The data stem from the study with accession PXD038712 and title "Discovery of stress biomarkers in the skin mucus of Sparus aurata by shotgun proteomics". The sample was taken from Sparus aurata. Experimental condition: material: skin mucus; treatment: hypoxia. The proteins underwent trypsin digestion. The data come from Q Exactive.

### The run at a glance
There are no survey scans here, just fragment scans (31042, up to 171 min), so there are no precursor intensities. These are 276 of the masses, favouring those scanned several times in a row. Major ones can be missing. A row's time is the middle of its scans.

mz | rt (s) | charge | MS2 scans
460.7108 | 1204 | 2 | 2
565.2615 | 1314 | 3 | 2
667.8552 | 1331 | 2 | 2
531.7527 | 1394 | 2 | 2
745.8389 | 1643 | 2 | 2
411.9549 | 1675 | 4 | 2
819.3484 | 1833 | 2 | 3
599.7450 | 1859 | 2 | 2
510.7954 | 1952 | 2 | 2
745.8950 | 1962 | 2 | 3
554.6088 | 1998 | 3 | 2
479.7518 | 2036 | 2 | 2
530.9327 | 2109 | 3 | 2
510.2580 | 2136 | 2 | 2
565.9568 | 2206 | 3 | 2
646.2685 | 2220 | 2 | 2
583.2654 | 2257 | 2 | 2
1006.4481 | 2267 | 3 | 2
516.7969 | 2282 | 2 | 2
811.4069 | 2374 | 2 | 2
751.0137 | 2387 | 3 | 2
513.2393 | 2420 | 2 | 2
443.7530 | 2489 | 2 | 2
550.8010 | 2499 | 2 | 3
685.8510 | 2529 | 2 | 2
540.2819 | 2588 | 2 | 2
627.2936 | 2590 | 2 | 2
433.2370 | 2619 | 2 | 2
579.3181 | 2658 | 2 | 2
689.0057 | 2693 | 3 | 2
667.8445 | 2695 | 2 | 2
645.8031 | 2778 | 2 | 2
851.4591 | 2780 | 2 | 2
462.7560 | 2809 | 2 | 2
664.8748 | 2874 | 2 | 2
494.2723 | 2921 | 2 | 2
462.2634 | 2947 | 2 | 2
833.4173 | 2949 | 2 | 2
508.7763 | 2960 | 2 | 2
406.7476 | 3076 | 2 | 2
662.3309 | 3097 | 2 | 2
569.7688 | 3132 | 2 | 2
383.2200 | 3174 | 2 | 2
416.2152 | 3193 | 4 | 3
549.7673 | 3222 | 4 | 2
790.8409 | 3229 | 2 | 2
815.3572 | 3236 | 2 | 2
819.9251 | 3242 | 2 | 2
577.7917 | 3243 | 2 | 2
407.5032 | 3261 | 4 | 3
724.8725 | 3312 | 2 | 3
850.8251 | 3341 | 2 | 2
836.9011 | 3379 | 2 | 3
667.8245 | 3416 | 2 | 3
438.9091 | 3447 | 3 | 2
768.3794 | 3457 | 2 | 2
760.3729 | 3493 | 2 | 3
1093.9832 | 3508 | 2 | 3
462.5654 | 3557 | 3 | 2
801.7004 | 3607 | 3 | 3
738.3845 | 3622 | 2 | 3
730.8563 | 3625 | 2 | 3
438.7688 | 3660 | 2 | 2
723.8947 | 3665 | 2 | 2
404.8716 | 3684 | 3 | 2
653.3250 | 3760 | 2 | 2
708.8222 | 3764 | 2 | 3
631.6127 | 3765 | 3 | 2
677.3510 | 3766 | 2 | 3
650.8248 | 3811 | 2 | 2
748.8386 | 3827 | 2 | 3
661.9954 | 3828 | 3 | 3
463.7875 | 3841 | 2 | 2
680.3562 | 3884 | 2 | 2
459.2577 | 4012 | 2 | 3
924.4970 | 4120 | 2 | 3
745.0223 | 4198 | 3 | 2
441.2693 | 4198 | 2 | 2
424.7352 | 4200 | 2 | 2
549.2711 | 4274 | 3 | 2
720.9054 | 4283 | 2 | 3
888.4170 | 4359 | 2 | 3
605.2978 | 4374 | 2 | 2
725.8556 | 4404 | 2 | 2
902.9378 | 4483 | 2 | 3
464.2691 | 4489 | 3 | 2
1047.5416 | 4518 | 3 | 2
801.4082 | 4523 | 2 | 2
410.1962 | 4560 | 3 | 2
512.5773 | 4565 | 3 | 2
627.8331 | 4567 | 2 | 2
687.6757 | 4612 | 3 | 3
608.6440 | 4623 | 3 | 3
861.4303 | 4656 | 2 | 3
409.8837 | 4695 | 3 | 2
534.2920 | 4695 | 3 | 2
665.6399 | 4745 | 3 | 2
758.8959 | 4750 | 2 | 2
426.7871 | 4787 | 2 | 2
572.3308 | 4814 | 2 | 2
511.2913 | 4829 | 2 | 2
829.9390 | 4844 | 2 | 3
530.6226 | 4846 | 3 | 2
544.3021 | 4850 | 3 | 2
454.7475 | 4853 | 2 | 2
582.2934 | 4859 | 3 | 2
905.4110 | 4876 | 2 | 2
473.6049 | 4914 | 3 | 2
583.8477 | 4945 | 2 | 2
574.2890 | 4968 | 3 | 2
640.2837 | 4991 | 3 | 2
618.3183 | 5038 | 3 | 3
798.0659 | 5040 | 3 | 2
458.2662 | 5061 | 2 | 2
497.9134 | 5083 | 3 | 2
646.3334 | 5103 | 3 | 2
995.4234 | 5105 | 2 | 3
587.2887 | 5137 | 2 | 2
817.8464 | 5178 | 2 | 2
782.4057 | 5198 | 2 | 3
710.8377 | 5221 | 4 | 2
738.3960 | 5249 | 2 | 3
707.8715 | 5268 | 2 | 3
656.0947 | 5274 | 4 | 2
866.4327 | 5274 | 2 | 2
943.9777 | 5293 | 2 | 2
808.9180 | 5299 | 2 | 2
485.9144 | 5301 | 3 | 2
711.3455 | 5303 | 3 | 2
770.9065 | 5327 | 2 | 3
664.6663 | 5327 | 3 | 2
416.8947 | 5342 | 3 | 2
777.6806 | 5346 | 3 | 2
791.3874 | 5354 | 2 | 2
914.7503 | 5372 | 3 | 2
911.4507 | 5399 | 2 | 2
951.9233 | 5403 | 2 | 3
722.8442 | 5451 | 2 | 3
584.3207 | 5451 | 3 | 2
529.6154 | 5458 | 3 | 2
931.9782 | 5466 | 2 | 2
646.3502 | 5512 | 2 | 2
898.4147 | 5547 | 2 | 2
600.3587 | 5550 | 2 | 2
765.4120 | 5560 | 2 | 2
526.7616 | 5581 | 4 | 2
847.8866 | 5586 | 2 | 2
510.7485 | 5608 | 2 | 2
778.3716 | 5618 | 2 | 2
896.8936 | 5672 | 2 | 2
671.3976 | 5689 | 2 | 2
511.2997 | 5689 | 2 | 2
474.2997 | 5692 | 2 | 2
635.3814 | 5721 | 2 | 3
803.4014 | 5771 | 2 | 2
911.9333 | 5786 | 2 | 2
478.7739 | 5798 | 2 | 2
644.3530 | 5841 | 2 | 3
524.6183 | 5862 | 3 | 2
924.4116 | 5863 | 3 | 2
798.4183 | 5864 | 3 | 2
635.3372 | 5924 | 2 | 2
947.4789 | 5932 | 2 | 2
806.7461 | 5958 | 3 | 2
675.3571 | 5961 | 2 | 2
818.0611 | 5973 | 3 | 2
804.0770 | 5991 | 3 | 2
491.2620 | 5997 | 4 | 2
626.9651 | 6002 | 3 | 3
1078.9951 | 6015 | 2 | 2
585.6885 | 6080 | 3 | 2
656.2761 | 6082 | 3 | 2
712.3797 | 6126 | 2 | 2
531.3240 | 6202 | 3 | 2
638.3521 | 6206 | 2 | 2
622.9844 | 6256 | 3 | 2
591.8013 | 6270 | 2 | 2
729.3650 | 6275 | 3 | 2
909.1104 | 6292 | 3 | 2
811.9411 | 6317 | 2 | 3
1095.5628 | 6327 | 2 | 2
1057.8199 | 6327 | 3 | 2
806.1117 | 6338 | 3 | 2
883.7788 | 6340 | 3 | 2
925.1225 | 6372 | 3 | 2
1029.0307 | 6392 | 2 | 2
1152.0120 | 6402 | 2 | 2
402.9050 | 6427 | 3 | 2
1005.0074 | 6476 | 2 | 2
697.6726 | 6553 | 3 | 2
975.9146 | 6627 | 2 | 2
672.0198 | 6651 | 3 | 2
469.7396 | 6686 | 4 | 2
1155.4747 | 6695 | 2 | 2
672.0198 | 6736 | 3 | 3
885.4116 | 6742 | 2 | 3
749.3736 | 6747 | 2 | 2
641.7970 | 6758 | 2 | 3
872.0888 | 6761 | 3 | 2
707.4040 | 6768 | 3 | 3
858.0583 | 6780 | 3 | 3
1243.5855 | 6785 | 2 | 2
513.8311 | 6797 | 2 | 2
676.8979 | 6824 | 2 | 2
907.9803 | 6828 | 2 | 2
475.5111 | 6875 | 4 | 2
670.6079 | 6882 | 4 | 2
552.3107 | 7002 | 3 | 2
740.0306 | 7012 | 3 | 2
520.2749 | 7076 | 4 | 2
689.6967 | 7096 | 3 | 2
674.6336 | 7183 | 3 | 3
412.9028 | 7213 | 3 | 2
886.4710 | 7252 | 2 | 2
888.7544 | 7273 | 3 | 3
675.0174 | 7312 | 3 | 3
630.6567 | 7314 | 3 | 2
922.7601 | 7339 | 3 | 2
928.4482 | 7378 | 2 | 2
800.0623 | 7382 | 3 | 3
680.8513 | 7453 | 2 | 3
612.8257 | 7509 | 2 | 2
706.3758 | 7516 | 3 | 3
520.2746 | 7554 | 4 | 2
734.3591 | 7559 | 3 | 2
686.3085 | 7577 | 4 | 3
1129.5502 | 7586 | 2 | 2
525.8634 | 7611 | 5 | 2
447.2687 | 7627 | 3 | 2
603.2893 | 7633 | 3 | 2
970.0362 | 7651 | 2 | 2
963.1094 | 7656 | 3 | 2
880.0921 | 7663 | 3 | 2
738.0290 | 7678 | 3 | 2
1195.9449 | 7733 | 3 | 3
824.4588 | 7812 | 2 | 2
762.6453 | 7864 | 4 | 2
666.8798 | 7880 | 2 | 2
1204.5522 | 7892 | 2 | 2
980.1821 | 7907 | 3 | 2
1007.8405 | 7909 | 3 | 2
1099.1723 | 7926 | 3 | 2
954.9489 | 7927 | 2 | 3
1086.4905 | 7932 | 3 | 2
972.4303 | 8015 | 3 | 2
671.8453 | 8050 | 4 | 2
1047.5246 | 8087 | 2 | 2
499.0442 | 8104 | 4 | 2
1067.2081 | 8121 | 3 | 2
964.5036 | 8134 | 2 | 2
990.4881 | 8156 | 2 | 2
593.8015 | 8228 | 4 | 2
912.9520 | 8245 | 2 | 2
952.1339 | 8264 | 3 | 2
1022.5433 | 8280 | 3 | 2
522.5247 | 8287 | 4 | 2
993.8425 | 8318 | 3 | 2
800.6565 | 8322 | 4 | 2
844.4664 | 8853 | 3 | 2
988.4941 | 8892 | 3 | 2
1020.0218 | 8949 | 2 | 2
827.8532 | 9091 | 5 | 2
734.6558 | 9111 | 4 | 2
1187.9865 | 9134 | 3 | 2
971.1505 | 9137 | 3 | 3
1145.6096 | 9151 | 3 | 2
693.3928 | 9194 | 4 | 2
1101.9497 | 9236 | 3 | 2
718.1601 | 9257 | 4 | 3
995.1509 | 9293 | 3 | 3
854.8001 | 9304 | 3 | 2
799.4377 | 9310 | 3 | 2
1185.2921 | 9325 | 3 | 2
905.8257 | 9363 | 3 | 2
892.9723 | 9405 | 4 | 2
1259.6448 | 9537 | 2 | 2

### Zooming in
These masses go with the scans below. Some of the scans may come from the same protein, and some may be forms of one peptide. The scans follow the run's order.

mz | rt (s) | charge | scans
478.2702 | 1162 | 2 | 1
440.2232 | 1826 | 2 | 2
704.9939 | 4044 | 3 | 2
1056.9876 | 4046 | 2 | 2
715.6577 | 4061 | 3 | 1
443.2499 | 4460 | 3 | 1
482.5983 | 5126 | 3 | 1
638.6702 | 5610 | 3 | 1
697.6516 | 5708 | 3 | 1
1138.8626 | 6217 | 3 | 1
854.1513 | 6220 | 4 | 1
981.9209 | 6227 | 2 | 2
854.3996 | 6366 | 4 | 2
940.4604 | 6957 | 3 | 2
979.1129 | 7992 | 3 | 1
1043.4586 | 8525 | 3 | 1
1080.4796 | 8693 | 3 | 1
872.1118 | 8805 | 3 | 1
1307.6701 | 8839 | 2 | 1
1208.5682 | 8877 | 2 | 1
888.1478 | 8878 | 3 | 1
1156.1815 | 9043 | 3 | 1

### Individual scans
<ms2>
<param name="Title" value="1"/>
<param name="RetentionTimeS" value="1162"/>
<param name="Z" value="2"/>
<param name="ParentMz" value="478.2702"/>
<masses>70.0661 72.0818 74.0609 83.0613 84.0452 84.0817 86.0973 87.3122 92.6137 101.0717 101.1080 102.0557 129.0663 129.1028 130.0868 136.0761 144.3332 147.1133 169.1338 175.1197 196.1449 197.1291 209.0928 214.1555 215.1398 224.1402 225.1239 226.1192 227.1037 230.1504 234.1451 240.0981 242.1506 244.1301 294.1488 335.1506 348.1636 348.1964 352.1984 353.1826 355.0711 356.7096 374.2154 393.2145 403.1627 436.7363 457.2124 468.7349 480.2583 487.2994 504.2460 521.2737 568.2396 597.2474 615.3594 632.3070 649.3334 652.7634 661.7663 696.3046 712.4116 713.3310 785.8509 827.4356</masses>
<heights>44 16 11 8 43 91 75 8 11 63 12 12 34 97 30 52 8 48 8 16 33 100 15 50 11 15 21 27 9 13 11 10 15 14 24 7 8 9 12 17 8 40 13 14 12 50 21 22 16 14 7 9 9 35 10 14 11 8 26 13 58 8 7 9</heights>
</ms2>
Call: KDPQLAQR (99%)
Source protein: Serotransferrin (Tf, F2YLA1)
Peaks accounted for:
70.07,P immonium
84.05,Q-NH3 immonium
84.08,K-NH3 immonium
86.10,L/I immonium
101.07,Q immonium
101.11,a1+
175.12,y1+
226.12,b2-H2O+
227.10,b2-NH3+
244.13,b2+
348.20,y6-NH3++
356.71,y6++
374.22,y3+
487.30,y4+
615.36,y5+
712.41,y6+
827.44,y7+

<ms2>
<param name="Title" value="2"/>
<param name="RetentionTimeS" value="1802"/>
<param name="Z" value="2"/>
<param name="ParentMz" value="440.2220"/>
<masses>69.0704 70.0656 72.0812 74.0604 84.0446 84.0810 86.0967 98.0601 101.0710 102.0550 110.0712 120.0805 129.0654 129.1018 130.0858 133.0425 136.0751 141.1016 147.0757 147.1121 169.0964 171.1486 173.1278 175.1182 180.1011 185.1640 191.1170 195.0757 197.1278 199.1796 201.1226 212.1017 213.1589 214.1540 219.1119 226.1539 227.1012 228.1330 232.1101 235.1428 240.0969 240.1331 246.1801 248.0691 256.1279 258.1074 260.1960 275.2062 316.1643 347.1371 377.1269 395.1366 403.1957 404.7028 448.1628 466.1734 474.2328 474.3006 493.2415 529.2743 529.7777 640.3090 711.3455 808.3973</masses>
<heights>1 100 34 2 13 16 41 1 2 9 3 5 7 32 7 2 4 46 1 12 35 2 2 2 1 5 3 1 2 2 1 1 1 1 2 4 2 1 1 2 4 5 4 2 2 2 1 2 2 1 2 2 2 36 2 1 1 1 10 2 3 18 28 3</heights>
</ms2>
Call: APAFSC[Carbamidomethyl]VK (99%)
Source protein: Serotransferrin (Tf, F2YLA1)
Peaks accounted for:
70.07,P immonium
72.08,V immonium
84.08,K-NH3 immonium
120.08,F immonium
129.10,y1-H2O+
130.09,y1-NH3+
133.04,C(cam) immonium
141.10,a2+
147.11,y1+
169.10,b2+
191.12,int. AF-CO
219.11,int. AF
240.13,b3+
246.18,y2+
248.07,int. SC[Carbamidomethyl]
316.16,int. PAF
347.14,int. SC[Carbamidomethyl]V
377.13,int. FSC[Carbamidomethyl]-H2O
395.14,int. FSC[Carbamidomethyl]
403.20,int. PAFS
404.70,y7++
466.17,int. AFSC[Carbamidomethyl]
474.23,b5+
493.24,y4+
640.31,y5+
711.35,y6+
808.40,y7+

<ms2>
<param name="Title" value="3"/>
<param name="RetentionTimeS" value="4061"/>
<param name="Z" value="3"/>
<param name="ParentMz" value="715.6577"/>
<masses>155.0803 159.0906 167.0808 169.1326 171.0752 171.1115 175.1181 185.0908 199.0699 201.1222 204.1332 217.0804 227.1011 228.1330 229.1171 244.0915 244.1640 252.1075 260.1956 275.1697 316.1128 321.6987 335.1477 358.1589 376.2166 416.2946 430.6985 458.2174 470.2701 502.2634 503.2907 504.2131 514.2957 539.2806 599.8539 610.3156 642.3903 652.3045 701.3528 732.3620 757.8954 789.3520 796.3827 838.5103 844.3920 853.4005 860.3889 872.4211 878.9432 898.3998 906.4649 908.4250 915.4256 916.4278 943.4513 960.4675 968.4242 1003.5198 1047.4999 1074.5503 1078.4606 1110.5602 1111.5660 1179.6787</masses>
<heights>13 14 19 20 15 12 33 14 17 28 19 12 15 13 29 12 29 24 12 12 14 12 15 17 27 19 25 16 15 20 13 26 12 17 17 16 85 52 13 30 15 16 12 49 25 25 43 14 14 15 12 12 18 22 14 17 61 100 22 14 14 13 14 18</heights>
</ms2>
Call: IM[Oxidation]RGEADAM[Oxidation]AVDGGEAYTAGK (99%)
Source protein: Serotransferrin (Tf, F2YLA1)
Peaks accounted for:
204.13,y2+
229.12,b4-NH3++
244.09,int. GGE
275.17,y3+
316.11,int. EAD
376.22,y4+
430.70,b8++
504.21,b9++
539.28,y5+
610.32,y6+
789.35,b7+
796.38,y8+
853.40,y9+
860.39,b8+
968.42,y10+
1078.46,b10+
Likely interfering peptide: ESLDSTHSQLSDLNDQVTR, charge 3, m/z 715.68; its peaks: y1+ 175.12, b2+ 217.08, y4+ 503.29, y6+ 732.36, y8+ 960.47, y9+ 1047.50

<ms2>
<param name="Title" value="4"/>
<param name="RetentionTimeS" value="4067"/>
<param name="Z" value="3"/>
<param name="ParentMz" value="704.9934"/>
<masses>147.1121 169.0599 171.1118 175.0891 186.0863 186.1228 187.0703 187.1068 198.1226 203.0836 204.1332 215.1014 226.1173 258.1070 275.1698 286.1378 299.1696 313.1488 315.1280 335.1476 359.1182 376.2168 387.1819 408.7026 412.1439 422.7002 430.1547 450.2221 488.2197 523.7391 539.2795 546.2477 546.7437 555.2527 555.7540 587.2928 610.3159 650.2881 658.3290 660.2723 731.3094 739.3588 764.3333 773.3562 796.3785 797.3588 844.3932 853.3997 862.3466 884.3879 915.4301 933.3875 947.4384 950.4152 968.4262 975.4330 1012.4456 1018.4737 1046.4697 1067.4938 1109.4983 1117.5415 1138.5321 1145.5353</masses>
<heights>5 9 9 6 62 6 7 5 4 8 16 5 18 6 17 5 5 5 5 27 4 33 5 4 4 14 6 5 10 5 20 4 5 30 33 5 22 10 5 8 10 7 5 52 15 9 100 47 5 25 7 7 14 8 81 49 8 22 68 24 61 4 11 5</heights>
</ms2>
Relative to scan 3, the neutral mass is about 31.99 Da lighter. The peaks in common include that scan's y2+, y3+, y4+, y5+, y6+, y8+, y9+ and y10+. Shifted by that mass, divided by the ion's charge: that scan's b9++ to 488.22, b10+ to 1046.47.
Call: IMRGEADAMAVDGGEAYTAGK (99%)
Source protein: Serotransferrin (Tf, F2YLA1)
Peaks accounted for:
147.11,y1+
169.06,int. GE-H2O
171.11,int. AV
175.09,int. AM-CO
186.12,y2-H2O+
187.07,int. GE
187.11,y2-NH3+
203.08,int. AM
204.13,y2+
215.10,int. VD
258.11,int. GEA
275.17,y3+
286.14,int. AVD
315.13,int. GGEA
359.12,int. DGGE
376.22,y4+
387.18,b7++
422.70,b8++
488.22,b9++
523.74,b10++
539.28,y5+
587.29,b5+
610.32,y6+
650.29,b13-H2O++
658.33,b6+
739.36,y7+
773.36,b7+
796.38,y8+
844.39,b8+
853.40,y9+
947.44,a9+
950.42,y10-H2O+
968.43,y10+
975.43,b9+
1018.47,a10+
1046.47,b10+
1067.49,y11+
1117.54,a11+
1138.53,y12+
1145.54,b11+

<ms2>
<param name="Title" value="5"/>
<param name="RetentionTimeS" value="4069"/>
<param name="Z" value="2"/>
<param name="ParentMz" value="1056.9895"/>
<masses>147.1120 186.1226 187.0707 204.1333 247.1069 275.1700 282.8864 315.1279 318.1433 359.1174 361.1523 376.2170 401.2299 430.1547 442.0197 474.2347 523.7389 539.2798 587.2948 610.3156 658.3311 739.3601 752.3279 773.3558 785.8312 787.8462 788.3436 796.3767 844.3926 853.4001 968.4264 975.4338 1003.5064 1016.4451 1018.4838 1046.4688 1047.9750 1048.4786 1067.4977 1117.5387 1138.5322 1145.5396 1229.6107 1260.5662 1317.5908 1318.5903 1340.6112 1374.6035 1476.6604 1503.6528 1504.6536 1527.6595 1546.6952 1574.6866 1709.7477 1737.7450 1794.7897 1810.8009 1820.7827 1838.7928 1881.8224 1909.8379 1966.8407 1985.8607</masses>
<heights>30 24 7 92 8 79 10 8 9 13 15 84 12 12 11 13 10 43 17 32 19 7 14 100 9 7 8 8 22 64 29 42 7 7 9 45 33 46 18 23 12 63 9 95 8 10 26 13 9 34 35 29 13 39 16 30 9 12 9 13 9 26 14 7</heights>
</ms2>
The same neutral mass as scan 4, in a different charge state and at about the same time. The peaks in common include scan 4's y5+, y6+, y7+, y8+, y9+, y10+, y11+ and y12+.
Call: IMRGEADAMAVDGGEAYTAGK (99%)
Source protein: Serotransferrin (Tf, F2YLA1)
Peaks accounted for:
147.11,y1+
186.12,y2-H2O+
187.07,int. GE
204.13,y2+
275.17,y3+
315.13,int. GGEA
359.12,int. DGGE
376.22,y4+
401.23,b3+
523.74,b10++
539.28,y5+
587.29,b5+
610.32,y6+
658.33,b6+
739.36,y7+
752.33,b15++
773.36,b7+
787.85,b16++
788.34,b16++ iso1
796.38,y8+
844.39,b8+
853.40,y9+
968.43,y10+
975.43,b9+
1046.47,b10+
1047.98,precursor-H2O++
1048.48,precursor-NH3++
1067.50,y11+
1117.54,a11+
1138.53,y12+
1145.54,b11+
1260.57,b12+
1317.59,b13+
1318.59,b13+ iso1
1340.61,y14+
1374.60,b14+
1503.65,b15+
1504.65,b15+ iso1
1546.70,a16+
1574.69,b16+
1709.75,a17+
1737.75,b17+
1810.80,a18+
1820.78,b18-H2O+
1838.79,b18+
1909.84,b19+
1966.84,b20+

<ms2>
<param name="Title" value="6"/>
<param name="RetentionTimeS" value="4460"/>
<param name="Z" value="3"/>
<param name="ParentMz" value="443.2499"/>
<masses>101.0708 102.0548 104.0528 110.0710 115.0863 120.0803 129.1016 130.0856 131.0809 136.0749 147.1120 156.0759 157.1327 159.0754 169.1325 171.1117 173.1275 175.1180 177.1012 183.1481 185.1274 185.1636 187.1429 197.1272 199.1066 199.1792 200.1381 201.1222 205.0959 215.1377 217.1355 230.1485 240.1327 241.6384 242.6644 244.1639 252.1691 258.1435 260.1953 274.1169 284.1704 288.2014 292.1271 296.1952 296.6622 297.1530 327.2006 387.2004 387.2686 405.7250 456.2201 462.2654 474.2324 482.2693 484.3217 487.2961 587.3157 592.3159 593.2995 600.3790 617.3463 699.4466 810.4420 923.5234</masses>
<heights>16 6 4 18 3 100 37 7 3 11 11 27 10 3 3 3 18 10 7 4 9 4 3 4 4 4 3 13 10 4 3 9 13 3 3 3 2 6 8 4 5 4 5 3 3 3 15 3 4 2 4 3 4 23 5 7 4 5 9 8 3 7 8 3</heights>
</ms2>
Call: FGSLLSIQPTKH (99%)
Source protein: Serine/threonine-protein phosphatase 2A activator (PTPA, A0A671VC13)
Peaks accounted for:
101.07,Q immonium
110.07,H immonium
120.08,F immonium
156.08,y1+
171.11,int. PT-CO
173.13,int. SL-CO
177.10,a2+
199.11,int. PT
201.12,int. SL
205.10,b2+
230.15,int. TK
240.13,int. GSL-H2O
241.64,y4++
258.14,int. GSL
274.12,b3-H2O+
284.17,y2+
292.13,b3+
296.66,y5-H2O++
297.15,y5-NH3++
327.20,int. PTK
387.20,b4-H2O+
405.73,y7++
462.27,y8++
482.27,y4+
587.32,b6-H2O+
592.32,y5-H2O+
593.30,y5-NH3+
810.44,y7+
923.52,y8+

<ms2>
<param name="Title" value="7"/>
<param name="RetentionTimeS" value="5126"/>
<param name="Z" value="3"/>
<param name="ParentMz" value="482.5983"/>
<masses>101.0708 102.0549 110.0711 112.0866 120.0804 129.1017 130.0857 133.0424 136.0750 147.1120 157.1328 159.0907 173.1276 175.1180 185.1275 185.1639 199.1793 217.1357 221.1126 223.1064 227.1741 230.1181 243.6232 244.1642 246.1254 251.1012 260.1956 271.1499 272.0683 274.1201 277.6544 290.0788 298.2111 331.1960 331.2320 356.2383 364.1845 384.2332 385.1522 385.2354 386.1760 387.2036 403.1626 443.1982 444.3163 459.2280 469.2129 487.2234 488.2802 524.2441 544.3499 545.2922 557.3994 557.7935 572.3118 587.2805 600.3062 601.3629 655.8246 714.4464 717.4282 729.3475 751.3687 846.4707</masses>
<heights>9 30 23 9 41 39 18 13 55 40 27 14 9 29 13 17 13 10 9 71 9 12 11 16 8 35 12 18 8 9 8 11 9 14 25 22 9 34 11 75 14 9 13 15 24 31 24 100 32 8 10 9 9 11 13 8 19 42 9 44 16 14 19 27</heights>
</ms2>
Call: RDNTIEC[Carbamidomethyl]IIAIK (99%)
Source protein: Serotransferrin (Tf, F2YLA1)
Peaks accounted for:
102.05,E immonium
112.09,R-NH3 immonium
129.10,y1-H2O+
130.09,y1-NH3+
133.04,C(cam) immonium
147.11,y1+
260.20,y2+
298.21,int. IIA
331.23,y3+
385.15,int. IEC[Carbamidomethyl]-H2O
386.18,b3+
387.20,int. C[Carbamidomethyl]II
403.16,int. IEC[Carbamidomethyl]
444.32,y4+
459.23,a4+
469.21,b4-H2O+
487.22,b4+
557.40,y5+
572.31,a5+
600.31,b5+
717.43,y6+
729.35,b6+
846.47,y7+

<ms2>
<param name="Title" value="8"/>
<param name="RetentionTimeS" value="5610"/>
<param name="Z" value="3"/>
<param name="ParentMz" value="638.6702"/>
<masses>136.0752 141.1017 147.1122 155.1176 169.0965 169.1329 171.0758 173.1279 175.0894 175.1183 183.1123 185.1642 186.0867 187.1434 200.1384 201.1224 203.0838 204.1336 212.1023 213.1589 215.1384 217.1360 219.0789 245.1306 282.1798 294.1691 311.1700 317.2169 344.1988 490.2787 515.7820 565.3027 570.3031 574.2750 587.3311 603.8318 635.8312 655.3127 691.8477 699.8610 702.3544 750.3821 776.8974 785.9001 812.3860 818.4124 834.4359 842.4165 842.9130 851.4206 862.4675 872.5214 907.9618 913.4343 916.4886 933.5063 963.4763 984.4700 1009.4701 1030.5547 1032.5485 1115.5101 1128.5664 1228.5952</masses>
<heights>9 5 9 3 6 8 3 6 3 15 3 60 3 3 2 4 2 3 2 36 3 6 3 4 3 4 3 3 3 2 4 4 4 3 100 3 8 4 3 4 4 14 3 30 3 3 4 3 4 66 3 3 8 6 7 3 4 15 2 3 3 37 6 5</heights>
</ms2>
Call: unassigned

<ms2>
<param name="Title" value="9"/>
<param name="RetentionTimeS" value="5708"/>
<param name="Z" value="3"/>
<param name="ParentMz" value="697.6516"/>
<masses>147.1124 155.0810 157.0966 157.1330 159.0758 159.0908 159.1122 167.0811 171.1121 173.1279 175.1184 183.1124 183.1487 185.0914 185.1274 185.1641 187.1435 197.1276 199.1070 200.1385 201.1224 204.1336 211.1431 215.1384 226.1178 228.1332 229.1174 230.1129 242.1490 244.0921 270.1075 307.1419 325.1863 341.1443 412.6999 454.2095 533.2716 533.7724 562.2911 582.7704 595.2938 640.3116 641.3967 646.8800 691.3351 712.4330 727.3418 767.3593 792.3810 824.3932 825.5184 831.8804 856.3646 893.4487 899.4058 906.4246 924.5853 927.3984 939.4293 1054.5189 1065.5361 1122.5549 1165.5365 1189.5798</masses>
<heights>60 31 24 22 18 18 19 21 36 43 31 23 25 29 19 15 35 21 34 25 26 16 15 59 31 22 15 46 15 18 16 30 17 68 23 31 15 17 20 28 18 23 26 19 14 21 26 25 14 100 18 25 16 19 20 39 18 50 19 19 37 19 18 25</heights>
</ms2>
Call: KFFSEGC[Carbamidomethyl]APGADPSSVFC[Carbamidomethyl]K (99%)
Source protein: Serotransferrin (Tf, F2YLA1)
Peaks accounted for:
147.11,y1+
226.12,int. APG
244.09,int. GAD
307.14,y2+
341.14,int. PGAD
412.70,y7++
454.21,y3+
582.77,y11++
640.31,y5+
727.34,y6+
824.39,y7+
856.36,b7+
899.41,a8+
927.40,b8+
939.43,y8+

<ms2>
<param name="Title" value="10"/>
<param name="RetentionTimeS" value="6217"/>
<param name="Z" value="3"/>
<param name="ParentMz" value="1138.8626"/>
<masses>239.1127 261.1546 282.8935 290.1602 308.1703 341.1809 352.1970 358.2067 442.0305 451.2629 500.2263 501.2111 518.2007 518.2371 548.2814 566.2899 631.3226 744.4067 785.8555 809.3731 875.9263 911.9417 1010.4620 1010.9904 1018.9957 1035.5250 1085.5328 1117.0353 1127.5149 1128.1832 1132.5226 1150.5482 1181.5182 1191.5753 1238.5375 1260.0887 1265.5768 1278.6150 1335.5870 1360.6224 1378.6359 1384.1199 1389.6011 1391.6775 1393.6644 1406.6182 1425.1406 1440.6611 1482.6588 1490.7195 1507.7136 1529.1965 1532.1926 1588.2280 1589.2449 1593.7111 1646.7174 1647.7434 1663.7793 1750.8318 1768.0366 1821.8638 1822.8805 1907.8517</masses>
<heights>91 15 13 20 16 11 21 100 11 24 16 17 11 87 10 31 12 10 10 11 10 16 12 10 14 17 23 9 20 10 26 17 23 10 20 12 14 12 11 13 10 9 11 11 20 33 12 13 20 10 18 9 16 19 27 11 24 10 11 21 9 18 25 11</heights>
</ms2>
Call: no peptide assigned

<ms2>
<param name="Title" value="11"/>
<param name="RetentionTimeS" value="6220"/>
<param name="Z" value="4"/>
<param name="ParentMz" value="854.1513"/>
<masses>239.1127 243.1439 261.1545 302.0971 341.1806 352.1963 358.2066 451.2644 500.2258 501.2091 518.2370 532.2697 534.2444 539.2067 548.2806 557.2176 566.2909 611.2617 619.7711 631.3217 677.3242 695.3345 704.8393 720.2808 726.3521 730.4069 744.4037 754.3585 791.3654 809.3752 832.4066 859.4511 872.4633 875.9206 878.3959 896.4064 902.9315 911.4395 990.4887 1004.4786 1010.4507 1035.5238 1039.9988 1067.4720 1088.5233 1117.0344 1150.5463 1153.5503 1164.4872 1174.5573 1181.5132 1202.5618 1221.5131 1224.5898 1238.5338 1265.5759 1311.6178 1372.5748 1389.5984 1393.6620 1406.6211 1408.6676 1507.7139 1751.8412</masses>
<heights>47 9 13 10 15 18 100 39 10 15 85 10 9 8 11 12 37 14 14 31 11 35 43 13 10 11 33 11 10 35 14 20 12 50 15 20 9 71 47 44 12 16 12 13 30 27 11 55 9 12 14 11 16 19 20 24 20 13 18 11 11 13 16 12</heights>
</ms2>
Call: HTIVDENSNGNGPAWASGVNKDDYQLIC[Carbamidomethyl]PNK (99%)
Source protein: Serotransferrin (Tf, F2YLA1)
Peaks accounted for:
239.11,b2+
243.14,y2-H2O+
261.15,y2+
341.18,y3-NH3+
352.20,b3+
358.21,y3+
451.26,b4+
500.23,y4-H2O+
501.21,y4-NH3+
518.24,y4+
534.24,b10++
548.28,b5-H2O+
566.29,b5+
611.26,b12-NH3++
619.77,b12++
631.32,y5+
677.32,b6-H2O+
695.33,b6+
744.40,y6+
754.36,y12++
791.37,b7-H2O+
809.38,b7+
832.41,y14++
872.46,y7+
875.92,y15++
878.40,b8-H2O+
896.41,b8+
902.93,y16-NH3++
911.44,y16++
1004.48,y17++
1010.45,b9+
1035.52,y8+
1040.00,y18++
1067.47,b10+
1088.52,y19++
1117.03,y20++
1150.55,y9+
1164.49,b11-NH3+
1181.51,b11+
1202.56,y22++
1221.51,b12-NH3+
1238.53,b12+
1265.58,y10+
1389.60,b14-NH3+
1393.66,y11+
1406.62,b14+
1507.71,y12+

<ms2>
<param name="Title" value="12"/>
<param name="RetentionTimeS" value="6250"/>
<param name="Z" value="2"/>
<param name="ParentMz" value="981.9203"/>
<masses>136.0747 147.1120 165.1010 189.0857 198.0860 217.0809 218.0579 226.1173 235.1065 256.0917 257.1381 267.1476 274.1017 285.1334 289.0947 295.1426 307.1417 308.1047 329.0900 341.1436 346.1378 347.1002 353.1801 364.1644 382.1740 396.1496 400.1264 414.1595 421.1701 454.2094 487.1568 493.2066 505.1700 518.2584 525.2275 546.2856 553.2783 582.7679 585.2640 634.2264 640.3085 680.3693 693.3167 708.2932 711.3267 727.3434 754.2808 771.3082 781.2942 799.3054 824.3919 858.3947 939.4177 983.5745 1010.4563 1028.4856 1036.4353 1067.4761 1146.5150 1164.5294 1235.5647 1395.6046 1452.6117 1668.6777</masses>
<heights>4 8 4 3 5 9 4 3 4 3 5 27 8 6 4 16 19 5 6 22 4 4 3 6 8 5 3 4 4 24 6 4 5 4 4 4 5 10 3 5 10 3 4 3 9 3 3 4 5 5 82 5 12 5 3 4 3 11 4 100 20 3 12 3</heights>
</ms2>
Against scan 9, the neutral mass is about 128.11 Da lighter. The peaks in common include scan 9's y1+, y2+, y3+, y5+, y6+, y7+, y8+ and y11++. Moved by the same mass: that scan's b8+ to 799.31 (b7+ here).
Call: FFSEGC[Carbamidomethyl]APGADPSSVFC[Carbamidomethyl]K (99%)
Source protein: Serotransferrin (Tf, F2YLA1)
Peaks accounted for:
147.11,y1+
189.09,int. SE-CO
217.08,int. SE
218.06,int. GC[Carbamidomethyl]
226.12,int. APG
235.11,int. FS
256.09,int. SEG-H2O
267.15,a2+
274.10,int. SEG
289.09,int. GC[Carbamidomethyl]A
295.14,b2+
307.14,y2+
308.10,int. FC[Carbamidomethyl]
329.09,int. EGC[Carbamidomethyl]-H2O
341.14,int. PGAD
347.10,int. EGC[Carbamidomethyl]
364.16,b3-H2O+
382.17,b3+
421.17,int. FSEG
454.21,y3+
493.21,b4-H2O+
518.26,int. PSSVF
525.23,int. PGADPS
553.28,y4+
582.77,y11++
640.31,y5+
727.34,y6+
771.31,a7+
781.29,b7-H2O+
799.31,b7+
824.39,y7+
939.42,y8+
1010.46,y9+
1067.48,y10+
1146.52,y11-H2O+
1164.53,y11+
1235.56,y12+
1395.60,y13+
1452.61,y14+
1668.68,y16+

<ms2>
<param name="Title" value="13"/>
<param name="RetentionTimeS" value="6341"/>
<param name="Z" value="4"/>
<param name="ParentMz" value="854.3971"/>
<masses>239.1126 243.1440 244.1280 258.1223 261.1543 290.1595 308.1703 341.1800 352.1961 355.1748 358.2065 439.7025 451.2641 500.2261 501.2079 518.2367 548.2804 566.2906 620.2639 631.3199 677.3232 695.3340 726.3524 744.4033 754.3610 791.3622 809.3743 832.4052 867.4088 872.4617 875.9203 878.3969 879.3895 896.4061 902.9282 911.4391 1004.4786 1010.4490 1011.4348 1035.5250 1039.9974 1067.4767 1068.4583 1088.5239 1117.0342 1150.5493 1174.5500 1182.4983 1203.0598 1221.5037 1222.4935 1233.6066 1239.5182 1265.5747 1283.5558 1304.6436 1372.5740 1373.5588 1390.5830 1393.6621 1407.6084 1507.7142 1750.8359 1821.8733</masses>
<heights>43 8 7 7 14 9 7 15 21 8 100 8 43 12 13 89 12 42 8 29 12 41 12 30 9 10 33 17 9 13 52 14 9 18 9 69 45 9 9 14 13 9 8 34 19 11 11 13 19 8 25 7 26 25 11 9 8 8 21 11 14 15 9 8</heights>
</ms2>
Against scan 11, this peptide measures about 0.98 Da heavier. The peaks in common include scan 11's y12++, y14++, y15++, y16++, y17++, y18++, y19++ and y20++. Shifted by that mass, divided by the ion's charge: scan 11's b11+ to 1182.50, b12+ to 1239.52, b12++ to 620.26, b14+ to 1407.61, y22++ to 1203.06.
Call: HTIVDENSNGN[Deamidated]GPAWASGVNKDDYQLIC[Carbamidomethyl]PNK (90%); else HTIVDENSN[Deamidated]GNGPAWASGVNKDDYQLIC[Carbamidomethyl]PNK (5%)
These differ only in where the modification sits.
Source protein: Serotransferrin (Tf, F2YLA1)
Peaks accounted for, assuming the first:
239.11,b2+
243.14,y2-H2O+
244.13,y2-NH3+
258.12,int. AW
261.15,y2+
341.18,y3-NH3+
352.20,b3+
355.17,int. PAW
358.21,y3+
439.70,b8-H2O++
451.26,b4+
500.23,y4-H2O+
501.21,y4-NH3+
518.24,y4+
548.28,b5-H2O+
566.29,b5+
620.26,b12++
631.32,y5+
677.32,b6-H2O+
695.33,b6+
744.40,y6+
754.36,y12++
791.36,b7-H2O+
809.37,b7+
832.41,y14++
867.41,y15-NH3++
872.46,y7+
875.92,y15++
878.40,b8-H2O+
896.41,b8+
902.93,y16-NH3++
911.44,y16++
1004.48,y17++
1010.45,b9+
1035.53,y8+
1040.00,y18++
1067.48,b10+
1088.52,y19++
1117.03,y20++
1150.55,y9+
1174.55,y21++
1182.50,b11+
1203.06,y22++
1221.50,b12-H2O+
1222.49,b12-NH3+
1239.52,b12+
1265.57,y10+
1390.58,b14-NH3+
1393.66,y11+
1407.61,b14+
1507.71,y12+
1750.84,y15+
1821.87,y16+

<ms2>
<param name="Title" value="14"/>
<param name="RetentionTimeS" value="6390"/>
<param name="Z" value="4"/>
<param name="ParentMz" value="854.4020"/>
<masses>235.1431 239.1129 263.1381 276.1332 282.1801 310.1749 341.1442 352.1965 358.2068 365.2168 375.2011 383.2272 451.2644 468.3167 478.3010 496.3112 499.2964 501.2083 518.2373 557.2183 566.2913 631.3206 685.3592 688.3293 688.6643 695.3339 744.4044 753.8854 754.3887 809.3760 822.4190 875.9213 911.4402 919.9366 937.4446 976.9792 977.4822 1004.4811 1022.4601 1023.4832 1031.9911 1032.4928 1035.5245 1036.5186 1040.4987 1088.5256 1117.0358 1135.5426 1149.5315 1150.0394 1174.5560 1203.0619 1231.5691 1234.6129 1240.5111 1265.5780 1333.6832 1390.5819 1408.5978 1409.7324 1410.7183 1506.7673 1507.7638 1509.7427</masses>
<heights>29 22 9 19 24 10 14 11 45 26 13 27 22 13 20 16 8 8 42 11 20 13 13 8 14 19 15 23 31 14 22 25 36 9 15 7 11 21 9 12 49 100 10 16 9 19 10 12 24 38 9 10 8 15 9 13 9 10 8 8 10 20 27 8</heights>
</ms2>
Same precursor as scan 13. Recurring here: scan 13's y10+, y15++, y16++, y17++, y19++, y20++, y21++ and y22++.
Call: HTIVDENSNGN[Deamidated]GPAWASGVNKDDYQLIC[Carbamidomethyl]PNK (80%); else HTIVDENSNGNGPAWASGVNKDDYQLIC[Carbamidomethyl]PNK with an M+1 precursor (10%); else HTIVDENSN[Deamidated]GNGPAWASGVNKDDYQLIC[Carbamidomethyl]PNK (5%)
Source protein: Serotransferrin (Tf, F2YLA1)
Peaks accounted for, assuming the first:
239.11,b2+
341.14,int. N[Deamidated]GPA
352.20,b3+
358.21,y3+
451.26,b4+
501.21,y4-NH3+
518.24,y4+
566.29,b5+
631.32,y5+
688.33,y11-H2O++
695.33,b6+
744.40,y6+
809.38,b7+
875.92,y15++
911.44,y16++
1004.48,y17++
1035.52,y8+
1088.53,y19++
1117.04,y20++
1174.56,y21++
1203.06,y22++
1265.58,y10+
1390.58,b14-NH3+

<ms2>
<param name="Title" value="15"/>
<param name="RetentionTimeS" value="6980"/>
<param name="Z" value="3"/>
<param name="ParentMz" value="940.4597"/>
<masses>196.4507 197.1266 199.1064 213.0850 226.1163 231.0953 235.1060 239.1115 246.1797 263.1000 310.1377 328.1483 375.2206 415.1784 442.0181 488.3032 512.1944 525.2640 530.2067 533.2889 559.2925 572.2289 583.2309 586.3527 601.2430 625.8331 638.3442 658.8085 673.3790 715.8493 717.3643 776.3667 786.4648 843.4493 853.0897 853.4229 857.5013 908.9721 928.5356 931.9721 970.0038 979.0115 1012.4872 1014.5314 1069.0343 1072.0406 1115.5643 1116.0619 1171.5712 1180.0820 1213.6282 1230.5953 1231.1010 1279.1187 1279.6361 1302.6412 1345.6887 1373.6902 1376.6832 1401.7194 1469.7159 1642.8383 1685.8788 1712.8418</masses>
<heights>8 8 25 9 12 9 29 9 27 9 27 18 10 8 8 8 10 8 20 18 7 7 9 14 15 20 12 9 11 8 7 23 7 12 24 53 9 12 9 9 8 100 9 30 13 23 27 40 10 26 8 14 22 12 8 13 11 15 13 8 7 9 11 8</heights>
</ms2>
Call: DFPTESDAPSSPVIYPRDEVELEVK (99%)
Source protein: a variant or close relative of HLA class II histocompatibility antigen, DP alpha 1 chain-like (LOC115577694, A0A671TW68)
Peaks accounted for:
235.11,a2+
246.18,y2+
263.10,b2+
310.14,int. PTE-H2O
328.15,int. PTE
375.22,y3+
415.18,int. PTES
488.30,y4+
530.21,int. PTESD
572.23,b5-H2O+
601.24,int. PTESDA
843.45,y14++
853.09,y23+++
853.42,y23+++ iso1
970.00,y17-H2O++
979.01,y17++
1014.53,y18++
1072.04,y19++
1115.56,y20++
1116.06,y20++ iso1
1171.57,y21-NH3++
1180.08,y21++
1213.63,y10+
1230.60,y22++
1231.10,y22++ iso1
1279.12,y23++
1376.68,y11+
1685.88,y14+

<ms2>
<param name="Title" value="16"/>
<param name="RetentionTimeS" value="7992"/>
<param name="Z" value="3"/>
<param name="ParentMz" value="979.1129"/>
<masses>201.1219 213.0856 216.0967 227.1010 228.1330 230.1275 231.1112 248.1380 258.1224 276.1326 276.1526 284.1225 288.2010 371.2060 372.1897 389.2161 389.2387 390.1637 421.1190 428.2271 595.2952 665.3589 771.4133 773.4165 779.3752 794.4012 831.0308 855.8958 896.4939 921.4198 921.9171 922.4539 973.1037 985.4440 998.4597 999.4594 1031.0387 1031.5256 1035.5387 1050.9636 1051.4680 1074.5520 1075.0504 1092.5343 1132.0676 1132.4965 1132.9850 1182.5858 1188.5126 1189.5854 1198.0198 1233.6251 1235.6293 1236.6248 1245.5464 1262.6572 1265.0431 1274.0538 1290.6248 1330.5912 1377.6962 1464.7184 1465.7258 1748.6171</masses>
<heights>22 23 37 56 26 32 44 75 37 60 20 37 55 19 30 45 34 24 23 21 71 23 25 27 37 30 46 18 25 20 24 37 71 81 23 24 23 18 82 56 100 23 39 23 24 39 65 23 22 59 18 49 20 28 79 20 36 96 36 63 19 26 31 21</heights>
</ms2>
Call: QFLGPEYMGAMASLRQC[Carbamidomethyl]TDSTSDLEK (90%)
Source protein: Serotransferrin (Tf, F2YLA1)
Peaks accounted for:
248.14,a2+
258.12,b2-H2O+
276.13,b2+
276.15,y2+
284.12,int. GPE
371.21,b3-H2O+
372.19,b3-NH3+
389.22,b3+
389.24,y3+
390.16,int. PEY
428.23,b4-H2O+
779.38,y7+
855.90,y15++
921.42,y16++
921.92,y16++ iso1
973.10,precursor-H2O+++
985.44,y18++
1050.96,y19++
1051.47,y19++ iso1
1132.50,y20++
1188.51,y21-NH3++
1245.55,y22++
1265.04,b23-H2O++
1274.05,b23++
1330.59,b24++

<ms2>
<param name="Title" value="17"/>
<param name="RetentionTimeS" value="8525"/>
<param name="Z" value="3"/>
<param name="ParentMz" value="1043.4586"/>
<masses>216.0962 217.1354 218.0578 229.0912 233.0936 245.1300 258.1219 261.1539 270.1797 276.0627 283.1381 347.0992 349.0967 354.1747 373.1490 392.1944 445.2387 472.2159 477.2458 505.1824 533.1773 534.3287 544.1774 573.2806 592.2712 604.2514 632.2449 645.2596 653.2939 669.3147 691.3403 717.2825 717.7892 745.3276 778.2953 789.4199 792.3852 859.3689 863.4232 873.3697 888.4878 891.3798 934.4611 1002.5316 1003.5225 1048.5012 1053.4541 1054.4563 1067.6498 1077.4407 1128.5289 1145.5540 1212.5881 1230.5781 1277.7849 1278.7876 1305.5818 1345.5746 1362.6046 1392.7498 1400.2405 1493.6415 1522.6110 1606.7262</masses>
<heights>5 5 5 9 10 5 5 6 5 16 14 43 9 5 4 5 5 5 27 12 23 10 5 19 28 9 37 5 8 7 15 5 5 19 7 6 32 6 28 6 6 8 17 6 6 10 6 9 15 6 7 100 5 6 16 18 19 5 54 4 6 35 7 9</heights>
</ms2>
Call: C[Carbamidomethyl]DAWVINSMTESGAIMGC[Carbamidomethyl]PNAATVDGC[Carbamidomethyl]LK (99%)
Source protein: Serotransferrin (Tf, F2YLA1)
Peaks accounted for:
216.10,int. SGA
217.14,int. IM-CO
218.06,int. GC[Carbamidomethyl]
233.09,int. MT
245.13,int. IM
258.12,int. AW
276.06,b2+
283.14,int. PNA
347.10,b3+
349.10,int. MGC[Carbamidomethyl]
354.17,int. PNAA
373.15,int. DAW
472.22,int. DAWV
477.25,y4+
505.18,a4+
533.18,b4+
573.28,y11++
592.27,y5+
604.25,a5+
632.24,b5+
653.29,y12++
691.34,y6+
745.33,b6+
792.39,y7+
859.37,b7+
863.42,y8+
934.46,y9+
1048.50,y10+
1077.44,b9+
1128.53,y11-NH3+
1145.55,y11+
1305.58,y12+
1345.57,y13-NH3+
1362.60,y13+
1493.64,y14+
1522.61,b14+
1606.73,y15+

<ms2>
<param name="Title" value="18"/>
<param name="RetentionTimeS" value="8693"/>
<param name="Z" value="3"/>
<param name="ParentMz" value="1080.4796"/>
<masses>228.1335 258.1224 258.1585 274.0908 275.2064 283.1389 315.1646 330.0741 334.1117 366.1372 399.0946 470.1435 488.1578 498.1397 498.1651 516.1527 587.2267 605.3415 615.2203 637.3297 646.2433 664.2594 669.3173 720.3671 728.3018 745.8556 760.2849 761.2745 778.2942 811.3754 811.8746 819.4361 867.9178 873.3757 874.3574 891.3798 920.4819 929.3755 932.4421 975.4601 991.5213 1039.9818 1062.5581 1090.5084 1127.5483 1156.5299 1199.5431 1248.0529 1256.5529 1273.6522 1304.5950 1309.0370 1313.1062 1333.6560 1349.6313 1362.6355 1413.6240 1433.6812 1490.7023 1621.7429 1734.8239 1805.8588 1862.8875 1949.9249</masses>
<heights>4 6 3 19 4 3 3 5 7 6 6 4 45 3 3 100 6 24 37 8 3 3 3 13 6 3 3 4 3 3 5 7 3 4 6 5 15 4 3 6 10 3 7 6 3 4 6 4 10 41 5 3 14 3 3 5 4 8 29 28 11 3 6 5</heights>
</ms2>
Call: C[Pyro-carbamidomethyl]DAWVINSMTESGAIMGC[Carbamidomethyl]PNAATVDGC[Carbamidomethyl]LKK (70%)
Source protein: Serotransferrin (Tf, F2YLA1), if the peptide is right
Peaks accounted for:
228.13,int. IN
258.12,int. AW
275.21,y2+
283.14,int. PNA
315.16,int. INS
330.07,b3+
488.16,a4+
498.14,b4-H2O+
516.15,b4+
587.23,a5+
605.34,y5+
615.22,b5+
637.33,y12++
720.37,y6+
728.30,b6+
745.86,y14++
811.38,y15++
811.87,y15++ iso1
819.44,y7+
867.92,y16++
920.48,y8+
929.38,b8+
975.46,y19++
991.52,y9+
1039.98,y20++
1062.56,y10+
1090.51,y21++
1199.54,y23++
1248.05,y24-NH3++
1256.55,y24++
1273.65,y12+
1304.60,y25-NH3++
1313.11,y25++
1362.64,y26++
1433.68,y13+
1490.70,y14+
1621.74,y15+
1734.82,y16+
1805.86,y17+
1862.89,y18+
1949.92,y19+

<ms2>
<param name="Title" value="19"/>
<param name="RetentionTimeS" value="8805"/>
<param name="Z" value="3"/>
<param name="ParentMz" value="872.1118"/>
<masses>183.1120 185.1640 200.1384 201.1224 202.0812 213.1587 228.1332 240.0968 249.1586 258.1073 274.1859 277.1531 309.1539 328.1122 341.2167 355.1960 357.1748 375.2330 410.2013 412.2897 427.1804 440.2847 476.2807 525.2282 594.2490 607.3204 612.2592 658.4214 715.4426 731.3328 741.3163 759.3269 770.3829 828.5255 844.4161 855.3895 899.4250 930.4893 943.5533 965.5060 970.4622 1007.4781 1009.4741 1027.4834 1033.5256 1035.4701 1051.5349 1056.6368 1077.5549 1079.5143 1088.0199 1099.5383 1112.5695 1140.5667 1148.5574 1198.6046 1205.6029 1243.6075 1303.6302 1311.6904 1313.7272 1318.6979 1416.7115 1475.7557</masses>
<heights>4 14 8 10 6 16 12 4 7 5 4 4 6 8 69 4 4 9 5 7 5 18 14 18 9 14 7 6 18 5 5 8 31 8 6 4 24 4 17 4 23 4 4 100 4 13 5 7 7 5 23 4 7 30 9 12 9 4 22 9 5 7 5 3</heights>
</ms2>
Call: LVQVPPNTDSFLYLGAEYMTTVR (99%)
Source protein: Serotransferrin (Tf, F2YLA1)
Peaks accounted for:
183.11,int. TV-H2O
185.16,a2+
200.14,int. VQ-CO
201.12,int. TV
213.16,b2+
228.13,int. VQ
240.10,int. GAE-H2O
249.16,int. LY-CO
258.11,int. GAE
274.19,y2+
277.15,int. LY
309.15,int. PPN
341.22,b3+
375.23,y3+
410.20,int. PPNT
412.29,a4+
440.28,b4+
476.28,y4+
525.23,int. PPNTD
607.32,y5+
612.26,int. PPNTDS
770.38,y6+
899.43,y7+
970.46,y8+
1009.47,y9-H2O+
1027.48,y9+
1033.53,b10-H2O+
1051.53,b10+
1079.51,y19-NH3++
1088.02,y19++
1140.57,y10+
1198.60,b11+
1303.63,y11+
1311.69,b12+
1416.71,y12+

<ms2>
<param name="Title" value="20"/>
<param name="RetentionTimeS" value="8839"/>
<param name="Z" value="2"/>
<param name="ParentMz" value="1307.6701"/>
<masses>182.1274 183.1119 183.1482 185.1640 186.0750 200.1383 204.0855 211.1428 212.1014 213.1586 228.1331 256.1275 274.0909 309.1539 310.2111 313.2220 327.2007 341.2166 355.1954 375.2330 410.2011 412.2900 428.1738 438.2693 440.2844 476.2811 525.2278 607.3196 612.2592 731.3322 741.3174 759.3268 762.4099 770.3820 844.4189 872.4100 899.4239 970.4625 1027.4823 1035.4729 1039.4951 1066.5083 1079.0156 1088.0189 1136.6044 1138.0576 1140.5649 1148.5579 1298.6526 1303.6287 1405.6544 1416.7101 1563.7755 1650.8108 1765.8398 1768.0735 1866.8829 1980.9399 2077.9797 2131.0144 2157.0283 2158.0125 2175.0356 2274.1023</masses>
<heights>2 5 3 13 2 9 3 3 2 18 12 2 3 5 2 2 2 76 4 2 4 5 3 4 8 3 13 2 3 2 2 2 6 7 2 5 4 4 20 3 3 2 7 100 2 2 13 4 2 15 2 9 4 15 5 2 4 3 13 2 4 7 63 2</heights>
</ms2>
Same neutral mass as scan 19, at another charge. Shared peaks include scan 19's y6+, y7+, y8+, y9+, y10+, y11+, y12+ and y19++.
Call: LVQVPPNTDSFLYLGAEYMTTVR (99%)
Source protein: Serotransferrin (Tf, F2YLA1)
Peaks accounted for:
185.16,a2+
200.14,int. VQ-CO
212.10,int. PN
213.16,b2+
228.13,int. VQ
309.15,int. PPN
313.22,a3+
327.20,int. VQV
341.22,b3+
375.23,y3+
410.20,int. PPNT
412.29,a4+
428.17,int. PNTD
440.28,b4+
476.28,y4+
525.23,int. PPNTD
607.32,y5+
612.26,int. PPNTDS
770.38,y6+
899.42,y7+
970.46,y8+
1027.48,y9+
1039.50,y18++
1079.02,y19-H2O++
1088.02,y19++
1140.56,y10+
1298.65,precursor-H2O++
1303.63,y11+
1416.71,y12+
1563.78,y13+
1650.81,y14+
1765.84,y15+
1866.88,y16+
1980.94,y17+
2077.98,y18+
2157.03,y19-H2O+
2158.01,y19-NH3+
2175.04,y19+
2274.10,y20+

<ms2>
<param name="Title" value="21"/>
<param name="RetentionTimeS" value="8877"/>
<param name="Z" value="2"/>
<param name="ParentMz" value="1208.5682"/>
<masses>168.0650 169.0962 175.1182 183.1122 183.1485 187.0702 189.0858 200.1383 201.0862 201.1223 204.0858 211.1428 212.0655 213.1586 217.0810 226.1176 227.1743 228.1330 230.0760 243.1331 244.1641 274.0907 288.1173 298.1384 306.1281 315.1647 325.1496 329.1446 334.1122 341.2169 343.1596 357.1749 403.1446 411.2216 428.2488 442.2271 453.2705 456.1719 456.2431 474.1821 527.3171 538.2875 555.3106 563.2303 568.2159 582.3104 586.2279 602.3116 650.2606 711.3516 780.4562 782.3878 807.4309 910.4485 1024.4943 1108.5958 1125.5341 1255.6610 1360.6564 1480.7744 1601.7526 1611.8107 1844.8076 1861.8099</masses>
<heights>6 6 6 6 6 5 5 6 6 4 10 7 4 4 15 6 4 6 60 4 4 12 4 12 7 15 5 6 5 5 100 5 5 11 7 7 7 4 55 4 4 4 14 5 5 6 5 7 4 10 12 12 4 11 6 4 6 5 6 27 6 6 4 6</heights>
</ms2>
Call: DNLIVPILEEEAQNTSSAGESEA (90%)
Source protein: MOB-like protein phocein (MOB4, A0A671YE95)
Peaks accounted for:
183.15,int. PI-CO
187.07,int. GE
189.09,int. TS
200.14,int. NL-CO
201.09,y2-H2O+
211.14,int. PI
212.07,b2-H2O+
213.16,int. IV
217.08,int. ES
227.17,int. LI
228.13,int. NL
230.08,b2+
243.13,int. LE
288.12,y3-H2O+
306.13,y3+
315.16,a3+
325.15,b3-H2O+
329.14,int. EAQ
341.22,int. NLI
343.16,b3+
403.14,int. GESE
428.25,a4+
453.27,int. PILE
456.24,b4+
474.18,y5-H2O+
527.32,a5+
538.29,b5-NH3+
555.31,b5+
563.23,y6+
582.31,int. PILEE
650.26,y7+
711.35,int. PILEEE
1844.81,y18-NH3+
1861.81,y18+

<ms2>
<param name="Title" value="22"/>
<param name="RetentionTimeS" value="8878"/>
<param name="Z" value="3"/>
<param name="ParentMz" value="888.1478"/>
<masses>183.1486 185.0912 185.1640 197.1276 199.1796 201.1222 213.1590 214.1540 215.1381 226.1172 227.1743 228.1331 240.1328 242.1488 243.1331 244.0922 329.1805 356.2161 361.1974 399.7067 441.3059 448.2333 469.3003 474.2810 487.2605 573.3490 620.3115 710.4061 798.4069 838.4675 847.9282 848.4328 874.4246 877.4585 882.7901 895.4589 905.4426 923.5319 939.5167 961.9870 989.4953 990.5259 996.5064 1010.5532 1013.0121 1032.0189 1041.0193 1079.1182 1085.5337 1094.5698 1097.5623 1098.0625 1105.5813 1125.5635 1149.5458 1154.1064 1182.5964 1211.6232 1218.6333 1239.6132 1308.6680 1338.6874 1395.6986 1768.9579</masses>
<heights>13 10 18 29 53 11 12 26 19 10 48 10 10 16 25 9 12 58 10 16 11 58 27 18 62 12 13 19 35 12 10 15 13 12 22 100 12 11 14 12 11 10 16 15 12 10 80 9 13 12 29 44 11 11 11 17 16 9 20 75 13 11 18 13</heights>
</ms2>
Call: LLELLGTLDRWINETPPVDQPSR (99%)
Source protein: Serine/threonine-protein phosphatase 2A activator (PTPA, A0A671VC13)
Peaks accounted for:
185.09,int. PS
197.13,int. PV
199.18,a2+
215.14,int. TL
226.12,int. QP
227.17,b2+
228.13,int. IN
243.13,int. LE
244.09,int. NE
356.22,b3+
399.71,y7++
441.31,a4+
448.23,y8++
469.30,b4+
487.26,y4+
798.41,y7+
847.93,y14++
848.43,y14++ iso1
895.46,y8+
905.44,y15++
961.99,y16++
996.51,y9+
1032.02,y18-H2O++
1041.02,y18++
1097.56,y19++
1098.06,y19++ iso1
1154.11,y20++
1218.63,y21++

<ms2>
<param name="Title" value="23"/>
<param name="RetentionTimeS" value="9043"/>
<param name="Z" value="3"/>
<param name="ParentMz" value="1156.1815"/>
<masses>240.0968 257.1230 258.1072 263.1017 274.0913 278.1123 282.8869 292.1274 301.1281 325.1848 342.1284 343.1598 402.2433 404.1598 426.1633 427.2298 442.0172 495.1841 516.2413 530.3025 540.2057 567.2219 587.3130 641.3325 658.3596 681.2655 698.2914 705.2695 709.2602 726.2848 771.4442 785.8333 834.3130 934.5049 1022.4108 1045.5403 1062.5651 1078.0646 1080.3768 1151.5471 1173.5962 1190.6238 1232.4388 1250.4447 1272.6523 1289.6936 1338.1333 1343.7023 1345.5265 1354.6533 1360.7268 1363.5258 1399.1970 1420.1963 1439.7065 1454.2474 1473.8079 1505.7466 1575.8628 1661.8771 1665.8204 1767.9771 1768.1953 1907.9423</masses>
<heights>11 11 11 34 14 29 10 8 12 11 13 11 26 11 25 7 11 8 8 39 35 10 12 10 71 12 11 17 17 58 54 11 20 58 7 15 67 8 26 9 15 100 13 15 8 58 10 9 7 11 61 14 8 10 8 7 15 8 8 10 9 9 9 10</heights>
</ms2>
Call: DFYNWPDESFEEMDSTLAVQQYIQQNIR (90%)
Source protein: MOB-like protein phocein (MOB4, A0A671YE95)
Peaks accounted for:
257.12,int. QQ
263.10,b2+
278.11,int. YN
292.13,int. QY
301.13,int. NW
342.13,int. PDE
402.24,y3+
426.16,b3+
427.23,int. AVQQ
530.30,y4+
540.21,b4+
641.33,y5-NH3+
658.36,y5+
698.29,a5+
705.27,int. PDESFE
709.26,b5-NH3+
726.28,b5+
771.44,y6+
934.50,y7+
1045.54,y8-NH3+
1062.57,y8+
1173.60,y9-NH3+
1190.62,y9+
1272.65,y10-NH3+
1289.69,y10+
1343.70,y11-NH3+
1360.73,y11+
1473.81,y12+
1661.88,y14+
1907.94,y16+

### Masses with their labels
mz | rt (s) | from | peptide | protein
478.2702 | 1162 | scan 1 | KDPQLAQR | Serotransferrin (F2YLA1)
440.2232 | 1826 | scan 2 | APAFSC[Carbamidomethyl]VK | Serotransferrin (F2YLA1)
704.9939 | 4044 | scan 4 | IMRGEADAMAVDGGEAYTAGK | Serotransferrin (F2YLA1)
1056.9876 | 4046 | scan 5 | IMRGEADAMAVDGGEAYTAGK | Serotransferrin (F2YLA1)
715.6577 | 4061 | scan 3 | IM[Oxidation]RGEADAM[Oxidation]AVDGGEAYTAGK | Serotransferrin (F2YLA1)
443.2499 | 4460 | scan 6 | FGSLLSIQPTKH | PTPA
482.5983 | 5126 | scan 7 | RDNTIEC[Carbamidomethyl]IIAIK | Serotransferrin (F2YLA1)
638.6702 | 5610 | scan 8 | unassigned | -
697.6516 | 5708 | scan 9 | KFFSEGC[Carbamidomethyl]APGADPSSVFC[Carbamidomethyl]K | Serotransferrin (F2YLA1)
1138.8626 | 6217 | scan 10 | unassigned | -
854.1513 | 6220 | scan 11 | HTIVDENSNGNGPAWASGVNKDDYQLIC[Carbamidomethyl]PNK | Serotransferrin (F2YLA1)
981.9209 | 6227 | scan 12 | FFSEGC[Carbamidomethyl]APGADPSSVFC[Carbamidomethyl]K | Serotransferrin (F2YLA1)
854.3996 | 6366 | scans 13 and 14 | HTIVDENSNGN[Deamidated]GPAWASGVNKDDYQLIC[Carbamidomethyl]PNK (site uncertain) | Serotransferrin (F2YLA1)
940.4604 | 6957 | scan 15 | DFPTESDAPSSPVIYPRDEVELEVK | a variant or close relative of HLA class II histocompatibility antigen, DP alpha 1 chain-like (A0A671TW68)
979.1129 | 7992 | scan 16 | QFLGPEYMGAMASLRQC[Carbamidomethyl]TDSTSDLEK | Serotransferrin (F2YLA1)
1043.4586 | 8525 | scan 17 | C[Carbamidomethyl]DAWVINSMTESGAIMGC[Carbamidomethyl]PNAATVDGC[Carbamidomethyl]LK | Serotransferrin (F2YLA1)
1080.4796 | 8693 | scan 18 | C[Pyro-carbamidomethyl]DAWVINSMTESGAIMGC[Carbamidomethyl]PNAATVDGC[Carbamidomethyl]LKK (uncertain) | Serotransferrin (F2YLA1), if the peptide is right
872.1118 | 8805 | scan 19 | LVQVPPNTDSFLYLGAEYMTTVR | Serotransferrin (F2YLA1)
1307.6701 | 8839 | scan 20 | LVQVPPNTDSFLYLGAEYMTTVR | Serotransferrin (F2YLA1)
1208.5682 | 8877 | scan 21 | DNLIVPILEEEAQNTSSAGESEA | MOB4
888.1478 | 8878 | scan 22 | LLELLGTLDRWINETPPVDQPSR | PTPA
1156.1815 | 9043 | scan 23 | DFYNWPDESFEEMDSTLAVQQYIQQNIR | MOB4

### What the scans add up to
- Scans 1, 2, 3, 4, 5, 7, 9, 11, 12, 13, 14, 16, 17, 19 and 20: 10 peptides of Serotransferrin (Tf, F2YLA1). These scans cover residues 44-63, 262-269, 303-325, 353-381, 383-403, 480-498, 543-573 and 655-680 of its 691 residues. Scan 18 may belong here too.
- Scans 6 and 22: 2 peptides of Serine/threonine-protein phosphatase 2A activator (PTPA, A0A671VC13). These scans cover residues 79-101 and 313-324 of its 324 residues.
- Scans 21 and 23: 2 peptides of MOB-like protein phocein (MOB4, A0A671YE95). These scans cover residues 21-48 and 204-226 of its 226 residues.